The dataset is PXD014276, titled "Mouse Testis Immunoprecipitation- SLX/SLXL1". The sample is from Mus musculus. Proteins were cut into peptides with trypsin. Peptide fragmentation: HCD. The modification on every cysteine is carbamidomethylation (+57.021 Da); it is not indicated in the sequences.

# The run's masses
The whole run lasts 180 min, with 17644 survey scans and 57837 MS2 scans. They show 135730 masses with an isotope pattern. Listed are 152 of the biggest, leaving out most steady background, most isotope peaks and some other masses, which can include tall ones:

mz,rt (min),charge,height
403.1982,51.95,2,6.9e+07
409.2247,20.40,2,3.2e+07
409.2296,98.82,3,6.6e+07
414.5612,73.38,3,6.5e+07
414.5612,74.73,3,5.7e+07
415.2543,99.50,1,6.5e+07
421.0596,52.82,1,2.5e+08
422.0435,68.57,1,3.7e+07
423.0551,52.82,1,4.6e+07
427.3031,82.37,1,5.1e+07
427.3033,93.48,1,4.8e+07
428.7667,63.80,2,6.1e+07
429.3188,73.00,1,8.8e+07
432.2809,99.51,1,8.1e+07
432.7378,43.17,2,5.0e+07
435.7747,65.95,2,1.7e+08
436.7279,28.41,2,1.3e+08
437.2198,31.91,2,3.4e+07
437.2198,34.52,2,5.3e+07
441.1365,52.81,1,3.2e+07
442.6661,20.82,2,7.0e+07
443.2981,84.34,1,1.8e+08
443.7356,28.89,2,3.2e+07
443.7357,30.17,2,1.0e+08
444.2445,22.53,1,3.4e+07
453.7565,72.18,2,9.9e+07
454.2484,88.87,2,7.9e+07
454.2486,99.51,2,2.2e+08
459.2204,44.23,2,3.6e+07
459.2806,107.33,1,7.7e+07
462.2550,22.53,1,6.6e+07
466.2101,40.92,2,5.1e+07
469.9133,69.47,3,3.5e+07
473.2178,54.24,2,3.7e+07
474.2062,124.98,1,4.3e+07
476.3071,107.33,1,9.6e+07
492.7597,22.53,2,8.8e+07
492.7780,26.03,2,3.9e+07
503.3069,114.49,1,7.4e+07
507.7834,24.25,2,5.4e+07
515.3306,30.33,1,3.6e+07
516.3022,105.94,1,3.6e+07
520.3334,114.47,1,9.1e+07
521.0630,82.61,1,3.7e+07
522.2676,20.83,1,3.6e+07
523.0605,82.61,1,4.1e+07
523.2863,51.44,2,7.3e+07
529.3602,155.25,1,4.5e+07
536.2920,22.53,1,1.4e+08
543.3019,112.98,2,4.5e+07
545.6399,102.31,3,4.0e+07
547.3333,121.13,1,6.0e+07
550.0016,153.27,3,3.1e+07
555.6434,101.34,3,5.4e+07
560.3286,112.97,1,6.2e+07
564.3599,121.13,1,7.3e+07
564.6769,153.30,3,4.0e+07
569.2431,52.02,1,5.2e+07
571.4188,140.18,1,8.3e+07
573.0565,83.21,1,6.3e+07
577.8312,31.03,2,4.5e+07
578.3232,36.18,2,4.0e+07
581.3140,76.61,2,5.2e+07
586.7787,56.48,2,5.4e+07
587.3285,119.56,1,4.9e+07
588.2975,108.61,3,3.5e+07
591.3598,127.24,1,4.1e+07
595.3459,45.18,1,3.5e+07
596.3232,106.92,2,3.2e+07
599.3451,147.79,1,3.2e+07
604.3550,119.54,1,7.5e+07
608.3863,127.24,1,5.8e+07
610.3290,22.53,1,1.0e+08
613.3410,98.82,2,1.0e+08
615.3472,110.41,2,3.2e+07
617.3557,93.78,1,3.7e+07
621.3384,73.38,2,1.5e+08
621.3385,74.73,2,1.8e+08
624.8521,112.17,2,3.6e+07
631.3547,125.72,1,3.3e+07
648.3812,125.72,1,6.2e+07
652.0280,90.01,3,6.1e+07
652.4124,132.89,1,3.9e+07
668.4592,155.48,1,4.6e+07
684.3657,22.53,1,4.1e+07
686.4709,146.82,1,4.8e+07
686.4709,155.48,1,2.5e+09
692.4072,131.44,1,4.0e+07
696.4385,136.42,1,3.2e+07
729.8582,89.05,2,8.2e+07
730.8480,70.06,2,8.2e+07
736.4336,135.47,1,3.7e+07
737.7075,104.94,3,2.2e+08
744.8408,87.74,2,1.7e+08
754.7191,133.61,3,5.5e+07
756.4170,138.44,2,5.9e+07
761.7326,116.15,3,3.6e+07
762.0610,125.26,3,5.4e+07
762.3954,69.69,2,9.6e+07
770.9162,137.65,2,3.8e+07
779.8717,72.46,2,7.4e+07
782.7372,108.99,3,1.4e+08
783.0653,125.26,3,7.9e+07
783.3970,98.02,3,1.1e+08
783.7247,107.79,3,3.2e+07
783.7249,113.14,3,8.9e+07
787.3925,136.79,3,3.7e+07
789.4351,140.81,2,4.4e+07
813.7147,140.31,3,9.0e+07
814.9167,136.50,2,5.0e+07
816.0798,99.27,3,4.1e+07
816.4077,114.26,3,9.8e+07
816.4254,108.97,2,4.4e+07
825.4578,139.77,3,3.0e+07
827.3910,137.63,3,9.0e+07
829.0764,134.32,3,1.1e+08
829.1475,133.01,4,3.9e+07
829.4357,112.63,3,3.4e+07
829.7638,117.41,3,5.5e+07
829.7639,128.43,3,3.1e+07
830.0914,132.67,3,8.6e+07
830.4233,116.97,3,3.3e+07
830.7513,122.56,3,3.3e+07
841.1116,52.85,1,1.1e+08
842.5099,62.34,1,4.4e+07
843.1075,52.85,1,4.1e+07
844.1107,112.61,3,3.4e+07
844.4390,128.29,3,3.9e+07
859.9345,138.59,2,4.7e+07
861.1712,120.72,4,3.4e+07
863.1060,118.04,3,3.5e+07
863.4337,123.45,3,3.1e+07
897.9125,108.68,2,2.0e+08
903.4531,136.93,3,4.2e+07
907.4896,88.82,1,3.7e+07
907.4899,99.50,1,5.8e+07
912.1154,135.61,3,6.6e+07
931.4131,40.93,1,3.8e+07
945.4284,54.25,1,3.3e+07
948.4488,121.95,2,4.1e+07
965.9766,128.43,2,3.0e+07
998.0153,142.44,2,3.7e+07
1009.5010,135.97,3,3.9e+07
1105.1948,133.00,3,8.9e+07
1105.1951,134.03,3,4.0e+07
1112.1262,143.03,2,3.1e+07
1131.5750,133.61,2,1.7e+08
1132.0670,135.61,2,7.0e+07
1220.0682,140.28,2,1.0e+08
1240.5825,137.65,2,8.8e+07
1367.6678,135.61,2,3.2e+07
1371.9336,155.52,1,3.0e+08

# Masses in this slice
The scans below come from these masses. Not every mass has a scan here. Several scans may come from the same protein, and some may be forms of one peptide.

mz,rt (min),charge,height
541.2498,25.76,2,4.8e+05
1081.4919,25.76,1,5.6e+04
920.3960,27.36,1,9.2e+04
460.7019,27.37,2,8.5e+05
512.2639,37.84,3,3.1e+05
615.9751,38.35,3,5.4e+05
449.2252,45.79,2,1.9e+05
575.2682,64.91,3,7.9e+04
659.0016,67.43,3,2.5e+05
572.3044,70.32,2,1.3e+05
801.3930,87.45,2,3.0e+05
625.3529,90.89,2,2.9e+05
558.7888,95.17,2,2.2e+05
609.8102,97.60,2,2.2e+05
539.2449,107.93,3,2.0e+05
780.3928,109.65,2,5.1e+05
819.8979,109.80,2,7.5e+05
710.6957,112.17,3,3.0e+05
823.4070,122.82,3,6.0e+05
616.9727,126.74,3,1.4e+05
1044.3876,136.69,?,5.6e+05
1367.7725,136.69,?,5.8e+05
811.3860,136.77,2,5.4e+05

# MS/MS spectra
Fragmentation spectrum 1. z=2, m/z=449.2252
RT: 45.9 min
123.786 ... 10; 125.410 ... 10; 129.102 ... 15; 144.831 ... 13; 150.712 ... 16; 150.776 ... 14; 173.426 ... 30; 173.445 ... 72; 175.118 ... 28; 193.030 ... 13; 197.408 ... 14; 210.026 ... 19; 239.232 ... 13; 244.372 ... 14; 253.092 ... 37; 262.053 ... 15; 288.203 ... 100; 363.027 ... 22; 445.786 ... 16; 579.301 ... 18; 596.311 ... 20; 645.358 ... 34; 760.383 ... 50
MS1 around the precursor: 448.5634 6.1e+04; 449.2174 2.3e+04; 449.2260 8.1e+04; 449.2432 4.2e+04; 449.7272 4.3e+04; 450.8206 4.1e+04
Assigned peaks: 175.118 [y1], 253.092 [b2], 288.203 [y2], 645.358 [y5], 760.383 [y6]
Call: HDIEDLR [95%]
From: Centrosomal protein of 85 kDa (Cep85, Q8BMK0)

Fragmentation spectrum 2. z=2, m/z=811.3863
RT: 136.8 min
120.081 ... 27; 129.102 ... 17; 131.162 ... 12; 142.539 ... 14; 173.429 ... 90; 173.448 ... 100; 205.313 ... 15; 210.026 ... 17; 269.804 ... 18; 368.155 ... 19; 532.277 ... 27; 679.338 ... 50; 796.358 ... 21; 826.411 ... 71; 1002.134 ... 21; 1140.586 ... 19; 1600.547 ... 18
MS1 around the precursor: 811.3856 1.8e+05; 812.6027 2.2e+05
Assigned peaks: 120.081 [imm. F], 368.155 [b3], 532.277 [y4], 679.338 [y5], 796.358 [b7], 826.411 [y6], 1140.586 [y9]
Call: (pyro)-QQQNSNIFFLEDR [90%]
From: Asnsd1 upstream reading frame (Asdurf, A0A494BB10)

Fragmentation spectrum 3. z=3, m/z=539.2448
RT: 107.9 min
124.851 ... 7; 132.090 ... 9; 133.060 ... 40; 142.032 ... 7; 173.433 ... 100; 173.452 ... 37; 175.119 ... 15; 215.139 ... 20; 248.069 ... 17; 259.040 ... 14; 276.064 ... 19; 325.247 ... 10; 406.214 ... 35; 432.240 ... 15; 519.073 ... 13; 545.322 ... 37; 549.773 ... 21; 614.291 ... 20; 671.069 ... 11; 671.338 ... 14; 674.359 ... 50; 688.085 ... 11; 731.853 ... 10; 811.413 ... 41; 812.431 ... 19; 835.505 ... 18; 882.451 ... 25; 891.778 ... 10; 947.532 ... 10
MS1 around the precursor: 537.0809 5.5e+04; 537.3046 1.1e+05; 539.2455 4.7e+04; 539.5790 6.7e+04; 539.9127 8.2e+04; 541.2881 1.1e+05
Assigned peaks: 175.119 [y1], 248.069 [a2], 276.064 [b2], 406.214 [y6++], 432.240 [y3], 545.322 [y4], 549.773 [y9++], 614.291 [y10++], 674.359 [y5], 811.413 [y6], 882.451 [y7]
Call: DCLEDTAHELWAR [99%]
From: Protein moonraker (Kiaa0753, Q6A000)

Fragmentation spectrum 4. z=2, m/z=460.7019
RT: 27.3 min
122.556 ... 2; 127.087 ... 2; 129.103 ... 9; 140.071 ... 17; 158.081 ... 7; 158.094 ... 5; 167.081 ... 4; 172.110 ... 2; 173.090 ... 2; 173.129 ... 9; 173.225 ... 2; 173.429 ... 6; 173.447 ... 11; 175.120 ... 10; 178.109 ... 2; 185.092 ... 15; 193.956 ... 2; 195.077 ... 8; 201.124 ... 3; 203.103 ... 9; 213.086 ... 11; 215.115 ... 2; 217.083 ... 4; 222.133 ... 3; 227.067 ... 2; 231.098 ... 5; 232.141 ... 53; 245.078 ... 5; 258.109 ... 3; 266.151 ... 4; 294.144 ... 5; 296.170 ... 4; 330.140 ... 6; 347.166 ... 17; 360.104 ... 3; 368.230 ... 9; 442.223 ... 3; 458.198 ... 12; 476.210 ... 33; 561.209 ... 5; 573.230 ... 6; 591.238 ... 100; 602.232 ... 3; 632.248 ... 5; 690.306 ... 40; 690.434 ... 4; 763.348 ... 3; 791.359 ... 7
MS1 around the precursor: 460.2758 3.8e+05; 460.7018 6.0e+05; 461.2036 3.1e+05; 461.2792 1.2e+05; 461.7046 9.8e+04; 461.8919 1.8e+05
Assigned peaks: 158.094 [y1-NH3], 175.120 [y1], 215.115 [y2-NH3], 217.083 [a2], 227.067 [b2-H2O], 232.141 [y2], 245.078 [b2], 330.140 [y3-NH3], 347.166 [y3], 458.198 [y4-H2O], 476.210 [y4]
Call: DEVTEDGR [85%]
From: Testis-expressed protein 54 (Tex54, G3UW99)

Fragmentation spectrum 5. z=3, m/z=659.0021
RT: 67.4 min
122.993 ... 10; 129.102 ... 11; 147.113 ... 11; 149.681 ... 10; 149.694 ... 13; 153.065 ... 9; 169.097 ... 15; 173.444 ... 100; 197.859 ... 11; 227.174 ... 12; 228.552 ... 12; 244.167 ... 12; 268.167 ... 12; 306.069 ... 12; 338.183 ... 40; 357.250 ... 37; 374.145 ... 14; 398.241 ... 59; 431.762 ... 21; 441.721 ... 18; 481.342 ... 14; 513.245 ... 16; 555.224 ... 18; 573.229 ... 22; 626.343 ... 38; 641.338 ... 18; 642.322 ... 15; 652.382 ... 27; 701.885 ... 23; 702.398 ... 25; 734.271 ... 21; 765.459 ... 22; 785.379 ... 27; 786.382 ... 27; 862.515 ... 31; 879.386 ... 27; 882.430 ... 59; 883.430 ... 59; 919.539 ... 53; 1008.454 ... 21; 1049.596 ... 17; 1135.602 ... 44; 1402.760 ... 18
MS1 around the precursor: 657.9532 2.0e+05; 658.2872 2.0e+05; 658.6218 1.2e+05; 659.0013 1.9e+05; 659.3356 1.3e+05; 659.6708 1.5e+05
Assigned peaks: 129.102 [y1-H2O], 147.113 [y1], 268.167 [int(PAV)], 357.250 [y3], 431.762 [y8++], 555.224 [b5-H2O], 573.229 [b5], 652.382 [y6], 701.885 [y14++], 765.459 [y7], 862.515 [y8], 919.539 [y9], 1135.602 [y11], 1402.760 [y14]
Call: NDQNTPAVSEGPLASHPIK [90%]
From: Protein moonraker (Kiaa0753, Q6A000)

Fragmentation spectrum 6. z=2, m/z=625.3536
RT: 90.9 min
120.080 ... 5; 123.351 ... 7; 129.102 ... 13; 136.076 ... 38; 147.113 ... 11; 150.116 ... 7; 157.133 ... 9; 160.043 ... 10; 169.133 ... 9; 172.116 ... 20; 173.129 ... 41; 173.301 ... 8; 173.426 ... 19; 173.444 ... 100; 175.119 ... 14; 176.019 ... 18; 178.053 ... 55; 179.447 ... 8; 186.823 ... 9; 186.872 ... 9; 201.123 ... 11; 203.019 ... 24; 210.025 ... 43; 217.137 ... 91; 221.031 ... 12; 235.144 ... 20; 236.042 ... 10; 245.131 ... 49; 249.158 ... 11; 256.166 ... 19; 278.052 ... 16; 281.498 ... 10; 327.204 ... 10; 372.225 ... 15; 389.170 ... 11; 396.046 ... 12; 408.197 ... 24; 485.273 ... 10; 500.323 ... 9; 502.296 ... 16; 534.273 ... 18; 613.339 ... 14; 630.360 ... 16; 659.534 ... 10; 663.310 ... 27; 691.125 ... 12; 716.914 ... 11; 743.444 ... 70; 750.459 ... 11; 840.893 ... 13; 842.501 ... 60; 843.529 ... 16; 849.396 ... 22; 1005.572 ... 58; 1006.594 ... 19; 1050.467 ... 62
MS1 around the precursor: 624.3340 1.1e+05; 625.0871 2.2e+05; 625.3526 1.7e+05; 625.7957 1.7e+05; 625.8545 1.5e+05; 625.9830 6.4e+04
Assigned peaks: 129.102 [y1-H2O], 136.076 [imm. Y], 147.113 [y1], 217.137 [a2], 245.131 [b2], 372.225 [y6++], 408.197 [b3], 485.273 [y4-NH3], 502.296 [y4], 613.339 [y5-NH3], 630.360 [y5], 743.444 [y6], 842.501 [y7], 1005.572 [y8]
Call: MLYVLQQQVK [99%]
From: Protein moonraker (Kiaa0753, Q6A000)

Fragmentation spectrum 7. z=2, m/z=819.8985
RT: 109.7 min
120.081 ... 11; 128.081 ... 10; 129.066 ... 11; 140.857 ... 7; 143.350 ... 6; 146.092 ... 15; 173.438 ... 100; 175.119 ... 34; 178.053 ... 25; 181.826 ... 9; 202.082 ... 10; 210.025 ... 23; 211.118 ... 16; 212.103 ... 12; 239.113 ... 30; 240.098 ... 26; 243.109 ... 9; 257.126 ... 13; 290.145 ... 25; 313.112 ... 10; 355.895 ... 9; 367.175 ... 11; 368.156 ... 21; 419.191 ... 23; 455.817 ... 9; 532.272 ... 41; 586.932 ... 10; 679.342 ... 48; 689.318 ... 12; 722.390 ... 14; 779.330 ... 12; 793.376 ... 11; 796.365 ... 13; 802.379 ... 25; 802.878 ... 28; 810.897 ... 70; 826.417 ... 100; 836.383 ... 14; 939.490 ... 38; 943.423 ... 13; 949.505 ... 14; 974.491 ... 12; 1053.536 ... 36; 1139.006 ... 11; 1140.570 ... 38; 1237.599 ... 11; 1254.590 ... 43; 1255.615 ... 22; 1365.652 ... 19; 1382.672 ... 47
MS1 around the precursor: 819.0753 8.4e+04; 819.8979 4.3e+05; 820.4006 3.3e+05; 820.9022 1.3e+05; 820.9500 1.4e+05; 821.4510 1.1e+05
Relative to scan 2, this peptide measures about 17.02 Da heavier. Recurring here: that scan's y4, y5, y6 and y9.
Assigned peaks: 120.081 [imm. F], 175.119 [y1], 202.082 [int(NS)], 239.113 [b2-H2O], 240.098 [b2-NH3], 243.109 [int(QN)], 257.126 [b2], 290.145 [y2], 367.175 [b3-H2O], 368.156 [b3-NH3], 419.191 [y3], 532.272 [y4], 679.342 [y5], 796.365 [b7-NH3], 810.897 [precursor-H2O++], 826.417 [y6], 939.490 [y7], 943.423 [b8-NH3], 1053.536 [y8], 1140.570 [y9], 1237.599 [y10-NH3], 1254.590 [y10], 1365.652 [y11-NH3], 1382.672 [y11]
Call: QQQNSNIFFLEDR [99%]
From: Asnsd1 upstream reading frame (Asdurf, A0A494BB10)

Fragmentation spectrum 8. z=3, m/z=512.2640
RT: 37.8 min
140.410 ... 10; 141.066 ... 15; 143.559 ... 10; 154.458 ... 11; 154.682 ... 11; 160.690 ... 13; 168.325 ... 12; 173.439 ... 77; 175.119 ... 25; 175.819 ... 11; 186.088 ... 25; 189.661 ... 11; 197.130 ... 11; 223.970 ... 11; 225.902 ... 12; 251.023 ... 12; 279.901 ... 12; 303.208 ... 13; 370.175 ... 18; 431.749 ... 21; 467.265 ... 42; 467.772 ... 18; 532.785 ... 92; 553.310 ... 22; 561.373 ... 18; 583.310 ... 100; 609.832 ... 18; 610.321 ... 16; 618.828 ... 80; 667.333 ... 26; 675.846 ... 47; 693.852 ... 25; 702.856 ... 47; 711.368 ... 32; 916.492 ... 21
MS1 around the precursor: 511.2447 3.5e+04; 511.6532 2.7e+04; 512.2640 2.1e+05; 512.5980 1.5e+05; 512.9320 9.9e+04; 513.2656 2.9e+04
Assigned peaks: 175.119 [y1], 186.088 [int(AN)], 370.175 [b4], 431.749 [y8++], 467.265 [y9++], 532.785 [y10++], 583.310 [y11++], 618.828 [y12++], 667.333 [y13-NH3++], 675.846 [y13++], 702.856 [y14-NH3++], 711.368 [y14++], 916.492 [y9-NH3]
Call: (ac)-AANATMATSGSARKR [99%]
From: Eukaryotic initiation factor 4A-III (Eif4a3, Q91VC3)

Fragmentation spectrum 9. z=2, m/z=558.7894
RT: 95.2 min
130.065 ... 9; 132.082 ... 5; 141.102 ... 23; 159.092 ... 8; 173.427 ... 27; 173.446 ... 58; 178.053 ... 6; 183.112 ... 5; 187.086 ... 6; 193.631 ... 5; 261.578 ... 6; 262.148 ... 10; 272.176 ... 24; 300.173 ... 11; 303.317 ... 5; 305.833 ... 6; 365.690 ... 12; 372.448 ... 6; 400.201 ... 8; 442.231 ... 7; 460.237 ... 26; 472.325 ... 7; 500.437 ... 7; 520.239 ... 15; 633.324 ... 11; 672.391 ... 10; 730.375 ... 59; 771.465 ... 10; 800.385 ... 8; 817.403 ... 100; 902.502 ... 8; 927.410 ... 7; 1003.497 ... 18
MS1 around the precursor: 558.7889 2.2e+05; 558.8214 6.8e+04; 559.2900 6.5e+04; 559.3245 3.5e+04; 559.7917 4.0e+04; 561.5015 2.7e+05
Assigned peaks: 159.092 [imm. W], 262.148 [y2], 272.176 [a2], 300.173 [b2], 365.690 [y6++], 400.201 [y7-H2O++], 520.239 [y4], 633.324 [y5], 730.375 [y6], 800.385 [y7-NH3], 817.403 [y7], 1003.497 [y8]
Call: IWSPLEESR [99%]
From: DDB1- and CUL4-associated factor 6 (Dcaf6, Q9DC22)

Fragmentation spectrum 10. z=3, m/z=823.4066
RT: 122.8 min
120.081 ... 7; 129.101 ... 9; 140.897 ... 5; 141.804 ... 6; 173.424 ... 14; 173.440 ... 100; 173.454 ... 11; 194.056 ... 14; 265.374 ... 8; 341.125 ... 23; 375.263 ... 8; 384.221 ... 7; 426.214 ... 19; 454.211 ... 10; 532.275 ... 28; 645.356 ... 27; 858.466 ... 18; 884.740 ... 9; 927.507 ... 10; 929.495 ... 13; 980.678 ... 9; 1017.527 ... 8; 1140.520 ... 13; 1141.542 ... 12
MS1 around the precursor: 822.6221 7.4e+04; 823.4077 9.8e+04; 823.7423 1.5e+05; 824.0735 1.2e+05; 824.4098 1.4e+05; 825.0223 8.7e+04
Assigned peaks: none made
Call: unidentified

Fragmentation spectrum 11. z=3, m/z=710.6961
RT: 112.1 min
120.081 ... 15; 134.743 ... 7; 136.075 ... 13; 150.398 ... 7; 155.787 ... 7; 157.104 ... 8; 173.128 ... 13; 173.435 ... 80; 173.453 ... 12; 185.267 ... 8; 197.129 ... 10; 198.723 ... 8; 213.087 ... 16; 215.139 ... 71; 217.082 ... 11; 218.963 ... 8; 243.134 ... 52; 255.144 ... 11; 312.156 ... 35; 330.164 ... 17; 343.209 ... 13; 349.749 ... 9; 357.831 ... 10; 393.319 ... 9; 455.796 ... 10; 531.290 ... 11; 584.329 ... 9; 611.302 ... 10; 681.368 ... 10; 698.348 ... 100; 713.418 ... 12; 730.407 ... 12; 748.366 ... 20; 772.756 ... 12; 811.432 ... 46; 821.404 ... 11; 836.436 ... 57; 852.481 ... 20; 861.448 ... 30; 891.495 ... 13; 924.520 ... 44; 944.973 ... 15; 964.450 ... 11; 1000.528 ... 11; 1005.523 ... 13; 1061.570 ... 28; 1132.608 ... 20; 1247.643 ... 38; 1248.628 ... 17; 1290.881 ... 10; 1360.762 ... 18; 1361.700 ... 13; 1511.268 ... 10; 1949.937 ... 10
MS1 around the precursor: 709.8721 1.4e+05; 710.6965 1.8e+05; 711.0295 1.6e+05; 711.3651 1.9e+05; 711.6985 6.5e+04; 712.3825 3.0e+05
Assigned peaks: 213.087 [int(PD)], 215.139 [a2], 217.082 [int(ES)], 243.134 [b2], 255.144 [y2-NH3], 312.156 [b3-H2O], 330.164 [b3], 343.209 [y3], 531.290 [y9++], 611.302 [int(PDVLDA)], 698.348 [y6], 730.407 [y13++], 811.432 [y7], 836.436 [y15++], 924.520 [y8], 1061.570 [y9], 1132.608 [y10], 1247.643 [y11]
Call: LESEPDVLDAHLLPEEAPR [99%]
From: Protein moonraker (Kiaa0753, Q6A000)

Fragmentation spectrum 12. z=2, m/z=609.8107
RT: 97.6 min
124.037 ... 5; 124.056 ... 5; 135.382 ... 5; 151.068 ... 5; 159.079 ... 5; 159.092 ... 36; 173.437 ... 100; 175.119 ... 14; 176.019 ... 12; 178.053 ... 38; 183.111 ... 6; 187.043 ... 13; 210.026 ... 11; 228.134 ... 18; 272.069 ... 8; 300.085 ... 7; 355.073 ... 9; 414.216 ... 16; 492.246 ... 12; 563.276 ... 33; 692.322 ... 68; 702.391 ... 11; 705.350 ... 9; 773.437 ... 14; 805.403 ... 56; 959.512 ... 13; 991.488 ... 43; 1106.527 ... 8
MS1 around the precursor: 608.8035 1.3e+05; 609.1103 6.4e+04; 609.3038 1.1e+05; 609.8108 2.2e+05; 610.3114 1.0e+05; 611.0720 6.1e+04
Assigned peaks: 159.092 [imm. W], 175.119 [y1], 228.134 [b2], 414.216 [b3], 492.246 [y4], 563.276 [y5], 692.322 [y6], 805.403 [y7], 991.488 [y8]
Call: LNWLEAETSR [99%]
From: Protein moonraker (Kiaa0753, Q6A000)

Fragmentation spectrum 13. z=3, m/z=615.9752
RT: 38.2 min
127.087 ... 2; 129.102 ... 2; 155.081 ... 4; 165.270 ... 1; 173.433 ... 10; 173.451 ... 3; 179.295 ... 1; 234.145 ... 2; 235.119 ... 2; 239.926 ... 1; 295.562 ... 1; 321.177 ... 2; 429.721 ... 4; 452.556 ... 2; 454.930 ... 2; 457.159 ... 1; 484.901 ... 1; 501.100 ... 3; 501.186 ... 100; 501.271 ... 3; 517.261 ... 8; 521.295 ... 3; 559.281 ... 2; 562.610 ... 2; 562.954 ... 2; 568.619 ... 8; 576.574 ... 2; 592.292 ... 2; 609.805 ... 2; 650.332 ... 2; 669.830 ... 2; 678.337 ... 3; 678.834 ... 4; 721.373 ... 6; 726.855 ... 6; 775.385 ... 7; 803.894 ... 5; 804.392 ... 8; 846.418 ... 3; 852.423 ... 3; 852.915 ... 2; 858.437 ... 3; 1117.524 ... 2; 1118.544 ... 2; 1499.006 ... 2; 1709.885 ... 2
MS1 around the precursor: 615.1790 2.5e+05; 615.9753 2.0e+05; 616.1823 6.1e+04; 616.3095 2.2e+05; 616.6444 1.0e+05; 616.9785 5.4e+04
Assigned peaks: 129.102 [y1-H2O], 234.145 [y2], 321.177 [y3], 429.721 [y8++], 521.295 [y5], 559.281 [y11++], 568.619 [y17+++], 609.805 [y12++], 650.332 [y6], 669.830 [y13-NH3++], 678.337 [y13++], 678.834 [y13++ iso1], 721.373 [y7], 726.855 [y14++], 775.385 [y15++], 803.894 [y16++], 804.392 [y16++ iso1], 852.423 [y17++], 858.437 [y8]
Call: AAPGPPHTSTAHAESLSSK [99%]
From: Asnsd1 upstream reading frame (Asdurf, A0A494BB10)

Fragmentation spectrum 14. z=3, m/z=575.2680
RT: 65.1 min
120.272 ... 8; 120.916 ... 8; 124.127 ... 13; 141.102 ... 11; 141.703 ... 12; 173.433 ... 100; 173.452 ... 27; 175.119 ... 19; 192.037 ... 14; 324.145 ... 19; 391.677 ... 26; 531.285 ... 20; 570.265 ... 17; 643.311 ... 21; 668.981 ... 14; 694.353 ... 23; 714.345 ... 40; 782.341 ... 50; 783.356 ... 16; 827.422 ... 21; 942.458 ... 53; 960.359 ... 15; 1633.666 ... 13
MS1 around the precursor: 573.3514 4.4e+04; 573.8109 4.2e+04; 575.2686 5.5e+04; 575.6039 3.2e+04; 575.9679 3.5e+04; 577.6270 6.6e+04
Assigned peaks: 175.119 [y1], 391.677 [y6++], 570.265 [y4], 643.311 [b5], 714.345 [b6], 782.341 [y6], 827.422 [b7], 942.458 [b8]
Call: DRLEEALDPDEEHR [90%]
From: Protein moonraker (Kiaa0753, Q6A000)

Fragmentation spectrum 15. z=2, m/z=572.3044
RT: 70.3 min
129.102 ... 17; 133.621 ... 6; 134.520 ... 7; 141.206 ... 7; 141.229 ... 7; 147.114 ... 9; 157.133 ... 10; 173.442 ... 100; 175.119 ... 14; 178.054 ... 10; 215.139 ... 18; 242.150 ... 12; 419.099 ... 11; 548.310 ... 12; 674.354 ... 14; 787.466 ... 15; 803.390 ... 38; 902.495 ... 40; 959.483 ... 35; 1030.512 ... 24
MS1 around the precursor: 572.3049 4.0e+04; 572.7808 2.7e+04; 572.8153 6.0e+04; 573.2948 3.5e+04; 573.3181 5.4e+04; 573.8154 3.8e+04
Assigned peaks: 157.133 [a2], 175.119 [y1], 242.150 [b3], 674.354 [y5], 803.390 [y6], 959.483 [y8], 1030.512 [y9]
Call: LAGVEEELQR [99%]
From: Spindle assembly abnormal protein 6 homolog (Sass6, Q80UK7)

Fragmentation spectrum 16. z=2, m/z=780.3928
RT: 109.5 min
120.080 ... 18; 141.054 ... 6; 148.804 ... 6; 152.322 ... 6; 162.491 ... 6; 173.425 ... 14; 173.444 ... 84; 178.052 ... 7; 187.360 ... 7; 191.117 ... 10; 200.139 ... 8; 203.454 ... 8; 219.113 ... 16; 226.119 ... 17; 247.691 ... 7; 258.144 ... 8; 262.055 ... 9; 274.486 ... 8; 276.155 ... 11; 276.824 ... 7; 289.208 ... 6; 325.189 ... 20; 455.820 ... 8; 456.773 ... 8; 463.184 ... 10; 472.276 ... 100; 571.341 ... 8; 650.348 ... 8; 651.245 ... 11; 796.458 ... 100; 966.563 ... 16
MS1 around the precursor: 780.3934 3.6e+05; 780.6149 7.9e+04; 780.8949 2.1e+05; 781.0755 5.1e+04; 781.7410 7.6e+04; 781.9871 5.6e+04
Assigned peaks: 120.080 [imm. F], 191.117 [a2], 219.113 [b2], 226.119 [int(PQ)], 258.144 [y2-H2O], 276.155 [y2], 325.189 [int(PQV)], 463.184 [b4], 472.276 [y4], 571.341 [y5], 650.348 [int(PQVPVE)], 651.245 [b6], 796.458 [y7], 966.563 [y9]
Call: FAEDMGIPQVPVEK [99%]
From: Isoaspartyl peptidase/L-asparaginase (Asrgl1, Q8C0M9)

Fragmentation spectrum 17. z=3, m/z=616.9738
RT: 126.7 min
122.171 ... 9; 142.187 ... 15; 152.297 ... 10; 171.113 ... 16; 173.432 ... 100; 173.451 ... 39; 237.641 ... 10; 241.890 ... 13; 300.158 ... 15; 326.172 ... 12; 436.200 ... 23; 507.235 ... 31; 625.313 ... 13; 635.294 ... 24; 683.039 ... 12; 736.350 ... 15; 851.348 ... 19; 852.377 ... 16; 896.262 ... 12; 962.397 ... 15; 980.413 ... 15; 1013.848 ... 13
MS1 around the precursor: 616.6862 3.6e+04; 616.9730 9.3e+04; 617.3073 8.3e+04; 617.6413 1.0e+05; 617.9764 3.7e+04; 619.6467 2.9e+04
Assigned peaks: 171.113 [b2], 300.158 [b3], 436.200 [y3], 507.235 [y4], 635.294 [y5], 736.350 [y6], 962.397 [y8-H2O], 980.413 [y8]
Call: VAELETLLEDTQATCR [90%]
From: Centrosomal protein of 85 kDa (Cep85, Q8BMK0)

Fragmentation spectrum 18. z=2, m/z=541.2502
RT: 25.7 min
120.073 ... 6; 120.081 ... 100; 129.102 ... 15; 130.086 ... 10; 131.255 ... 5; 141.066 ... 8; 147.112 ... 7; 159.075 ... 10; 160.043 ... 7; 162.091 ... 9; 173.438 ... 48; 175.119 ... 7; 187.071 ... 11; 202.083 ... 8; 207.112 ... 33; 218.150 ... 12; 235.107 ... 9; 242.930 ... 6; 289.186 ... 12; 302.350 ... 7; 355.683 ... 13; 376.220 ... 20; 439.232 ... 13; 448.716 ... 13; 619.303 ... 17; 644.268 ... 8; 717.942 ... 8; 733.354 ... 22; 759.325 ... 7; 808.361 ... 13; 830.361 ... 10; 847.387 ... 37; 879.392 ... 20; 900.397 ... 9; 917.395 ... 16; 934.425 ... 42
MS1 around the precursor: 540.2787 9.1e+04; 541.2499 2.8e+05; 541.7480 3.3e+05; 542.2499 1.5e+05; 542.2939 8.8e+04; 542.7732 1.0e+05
Assigned peaks: 120.081 [imm. F], 129.102 [y1-H2O], 130.086 [y1-NH3], 141.066 [int(SA-H2O)], 147.112 [y1], 159.075 [int(SA)], 202.083 [int(SN)], 207.112 [a2], 218.150 [y2], 235.107 [b2], 289.186 [y3], 376.220 [y4], 619.303 [y6], 733.354 [y7], 830.361 [y8-NH3], 847.387 [y8], 917.395 [y9-NH3], 934.425 [y9]
Call: FSNNNESAAK [99%]
From: Dynein axonemal light chain 4 (Dnal4, Q9DCM4)

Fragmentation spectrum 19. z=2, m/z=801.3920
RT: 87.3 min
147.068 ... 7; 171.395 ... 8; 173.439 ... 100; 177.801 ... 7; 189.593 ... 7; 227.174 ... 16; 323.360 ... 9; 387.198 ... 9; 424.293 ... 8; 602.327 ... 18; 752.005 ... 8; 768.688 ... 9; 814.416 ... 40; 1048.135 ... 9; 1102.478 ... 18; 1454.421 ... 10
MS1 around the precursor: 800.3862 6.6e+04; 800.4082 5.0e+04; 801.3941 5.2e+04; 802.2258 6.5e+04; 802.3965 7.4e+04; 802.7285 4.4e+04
Assigned peaks: 227.174 [b2], 602.327 [y5], 814.416 [y7], 1102.478 [y9]
Call: LLAAMCQPDGELQR [90%]
From: Protein moonraker (Kiaa0753, Q6A000)

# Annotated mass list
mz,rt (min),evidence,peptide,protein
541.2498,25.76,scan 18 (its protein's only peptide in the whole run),FSNNNESAAK,Dnal4 (rests on one peptide)
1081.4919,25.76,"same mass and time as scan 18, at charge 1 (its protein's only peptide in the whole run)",FSNNNESAAK,Dnal4 (rests on one peptide)
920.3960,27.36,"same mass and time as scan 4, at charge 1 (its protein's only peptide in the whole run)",DEVTEDGR,Tex54 (rests on one peptide)
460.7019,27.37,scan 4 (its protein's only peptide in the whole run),DEVTEDGR,Tex54 (rests on one peptide)
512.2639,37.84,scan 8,(ac)-AANATMATSGSARKR,Eif4a3
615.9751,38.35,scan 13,AAPGPPHTSTAHAESLSSK,Asdurf
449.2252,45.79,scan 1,HDIEDLR,Cep85
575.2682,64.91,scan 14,DRLEEALDPDEEHR,Kiaa0753
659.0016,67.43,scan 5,NDQNTPAVSEGPLASHPIK,Kiaa0753
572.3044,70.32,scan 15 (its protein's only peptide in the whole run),LAGVEEELQR,Sass6 (rests on one peptide)
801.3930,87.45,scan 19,LLAAMCQPDGELQR,Kiaa0753
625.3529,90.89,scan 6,MLYVLQQQVK,Kiaa0753
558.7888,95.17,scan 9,IWSPLEESR,Dcaf6
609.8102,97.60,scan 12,LNWLEAETSR,Kiaa0753
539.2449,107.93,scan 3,DCLEDTAHELWAR,Kiaa0753
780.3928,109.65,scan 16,FAEDMGIPQVPVEK,Asrgl1
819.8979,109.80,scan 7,QQQNSNIFFLEDR,Asdurf
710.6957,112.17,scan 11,LESEPDVLDAHLLPEEAPR,Kiaa0753
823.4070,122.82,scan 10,unlabelled,-
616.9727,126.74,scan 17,VAELETLLEDTQATCR,Cep85
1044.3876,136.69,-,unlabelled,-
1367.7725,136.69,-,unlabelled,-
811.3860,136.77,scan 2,(pyro)-QQQNSNIFFLEDR,Asdurf

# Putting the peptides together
- Scans 1 and 17: 2 peptides of Centrosomal protein of 85 kDa (Cep85, Q8BMK0). These scans cover residues 512-527 and 737-743 of its 761 residues.
- Scans 2, 7 and 13: 2 peptides of Asnsd1 upstream reading frame (Asdurf, A0A494BB10). These scans cover residues 12-30 and 53-65 of its 99 residues.
- Scans 3, 5, 6, 11, 12, 14 and 19: 7 peptides of Protein moonraker (Kiaa0753, Q6A000). These scans cover residues 232-245, 260-269, 428-460, 632-641, 732-744 and 805-823 of its 959 residues.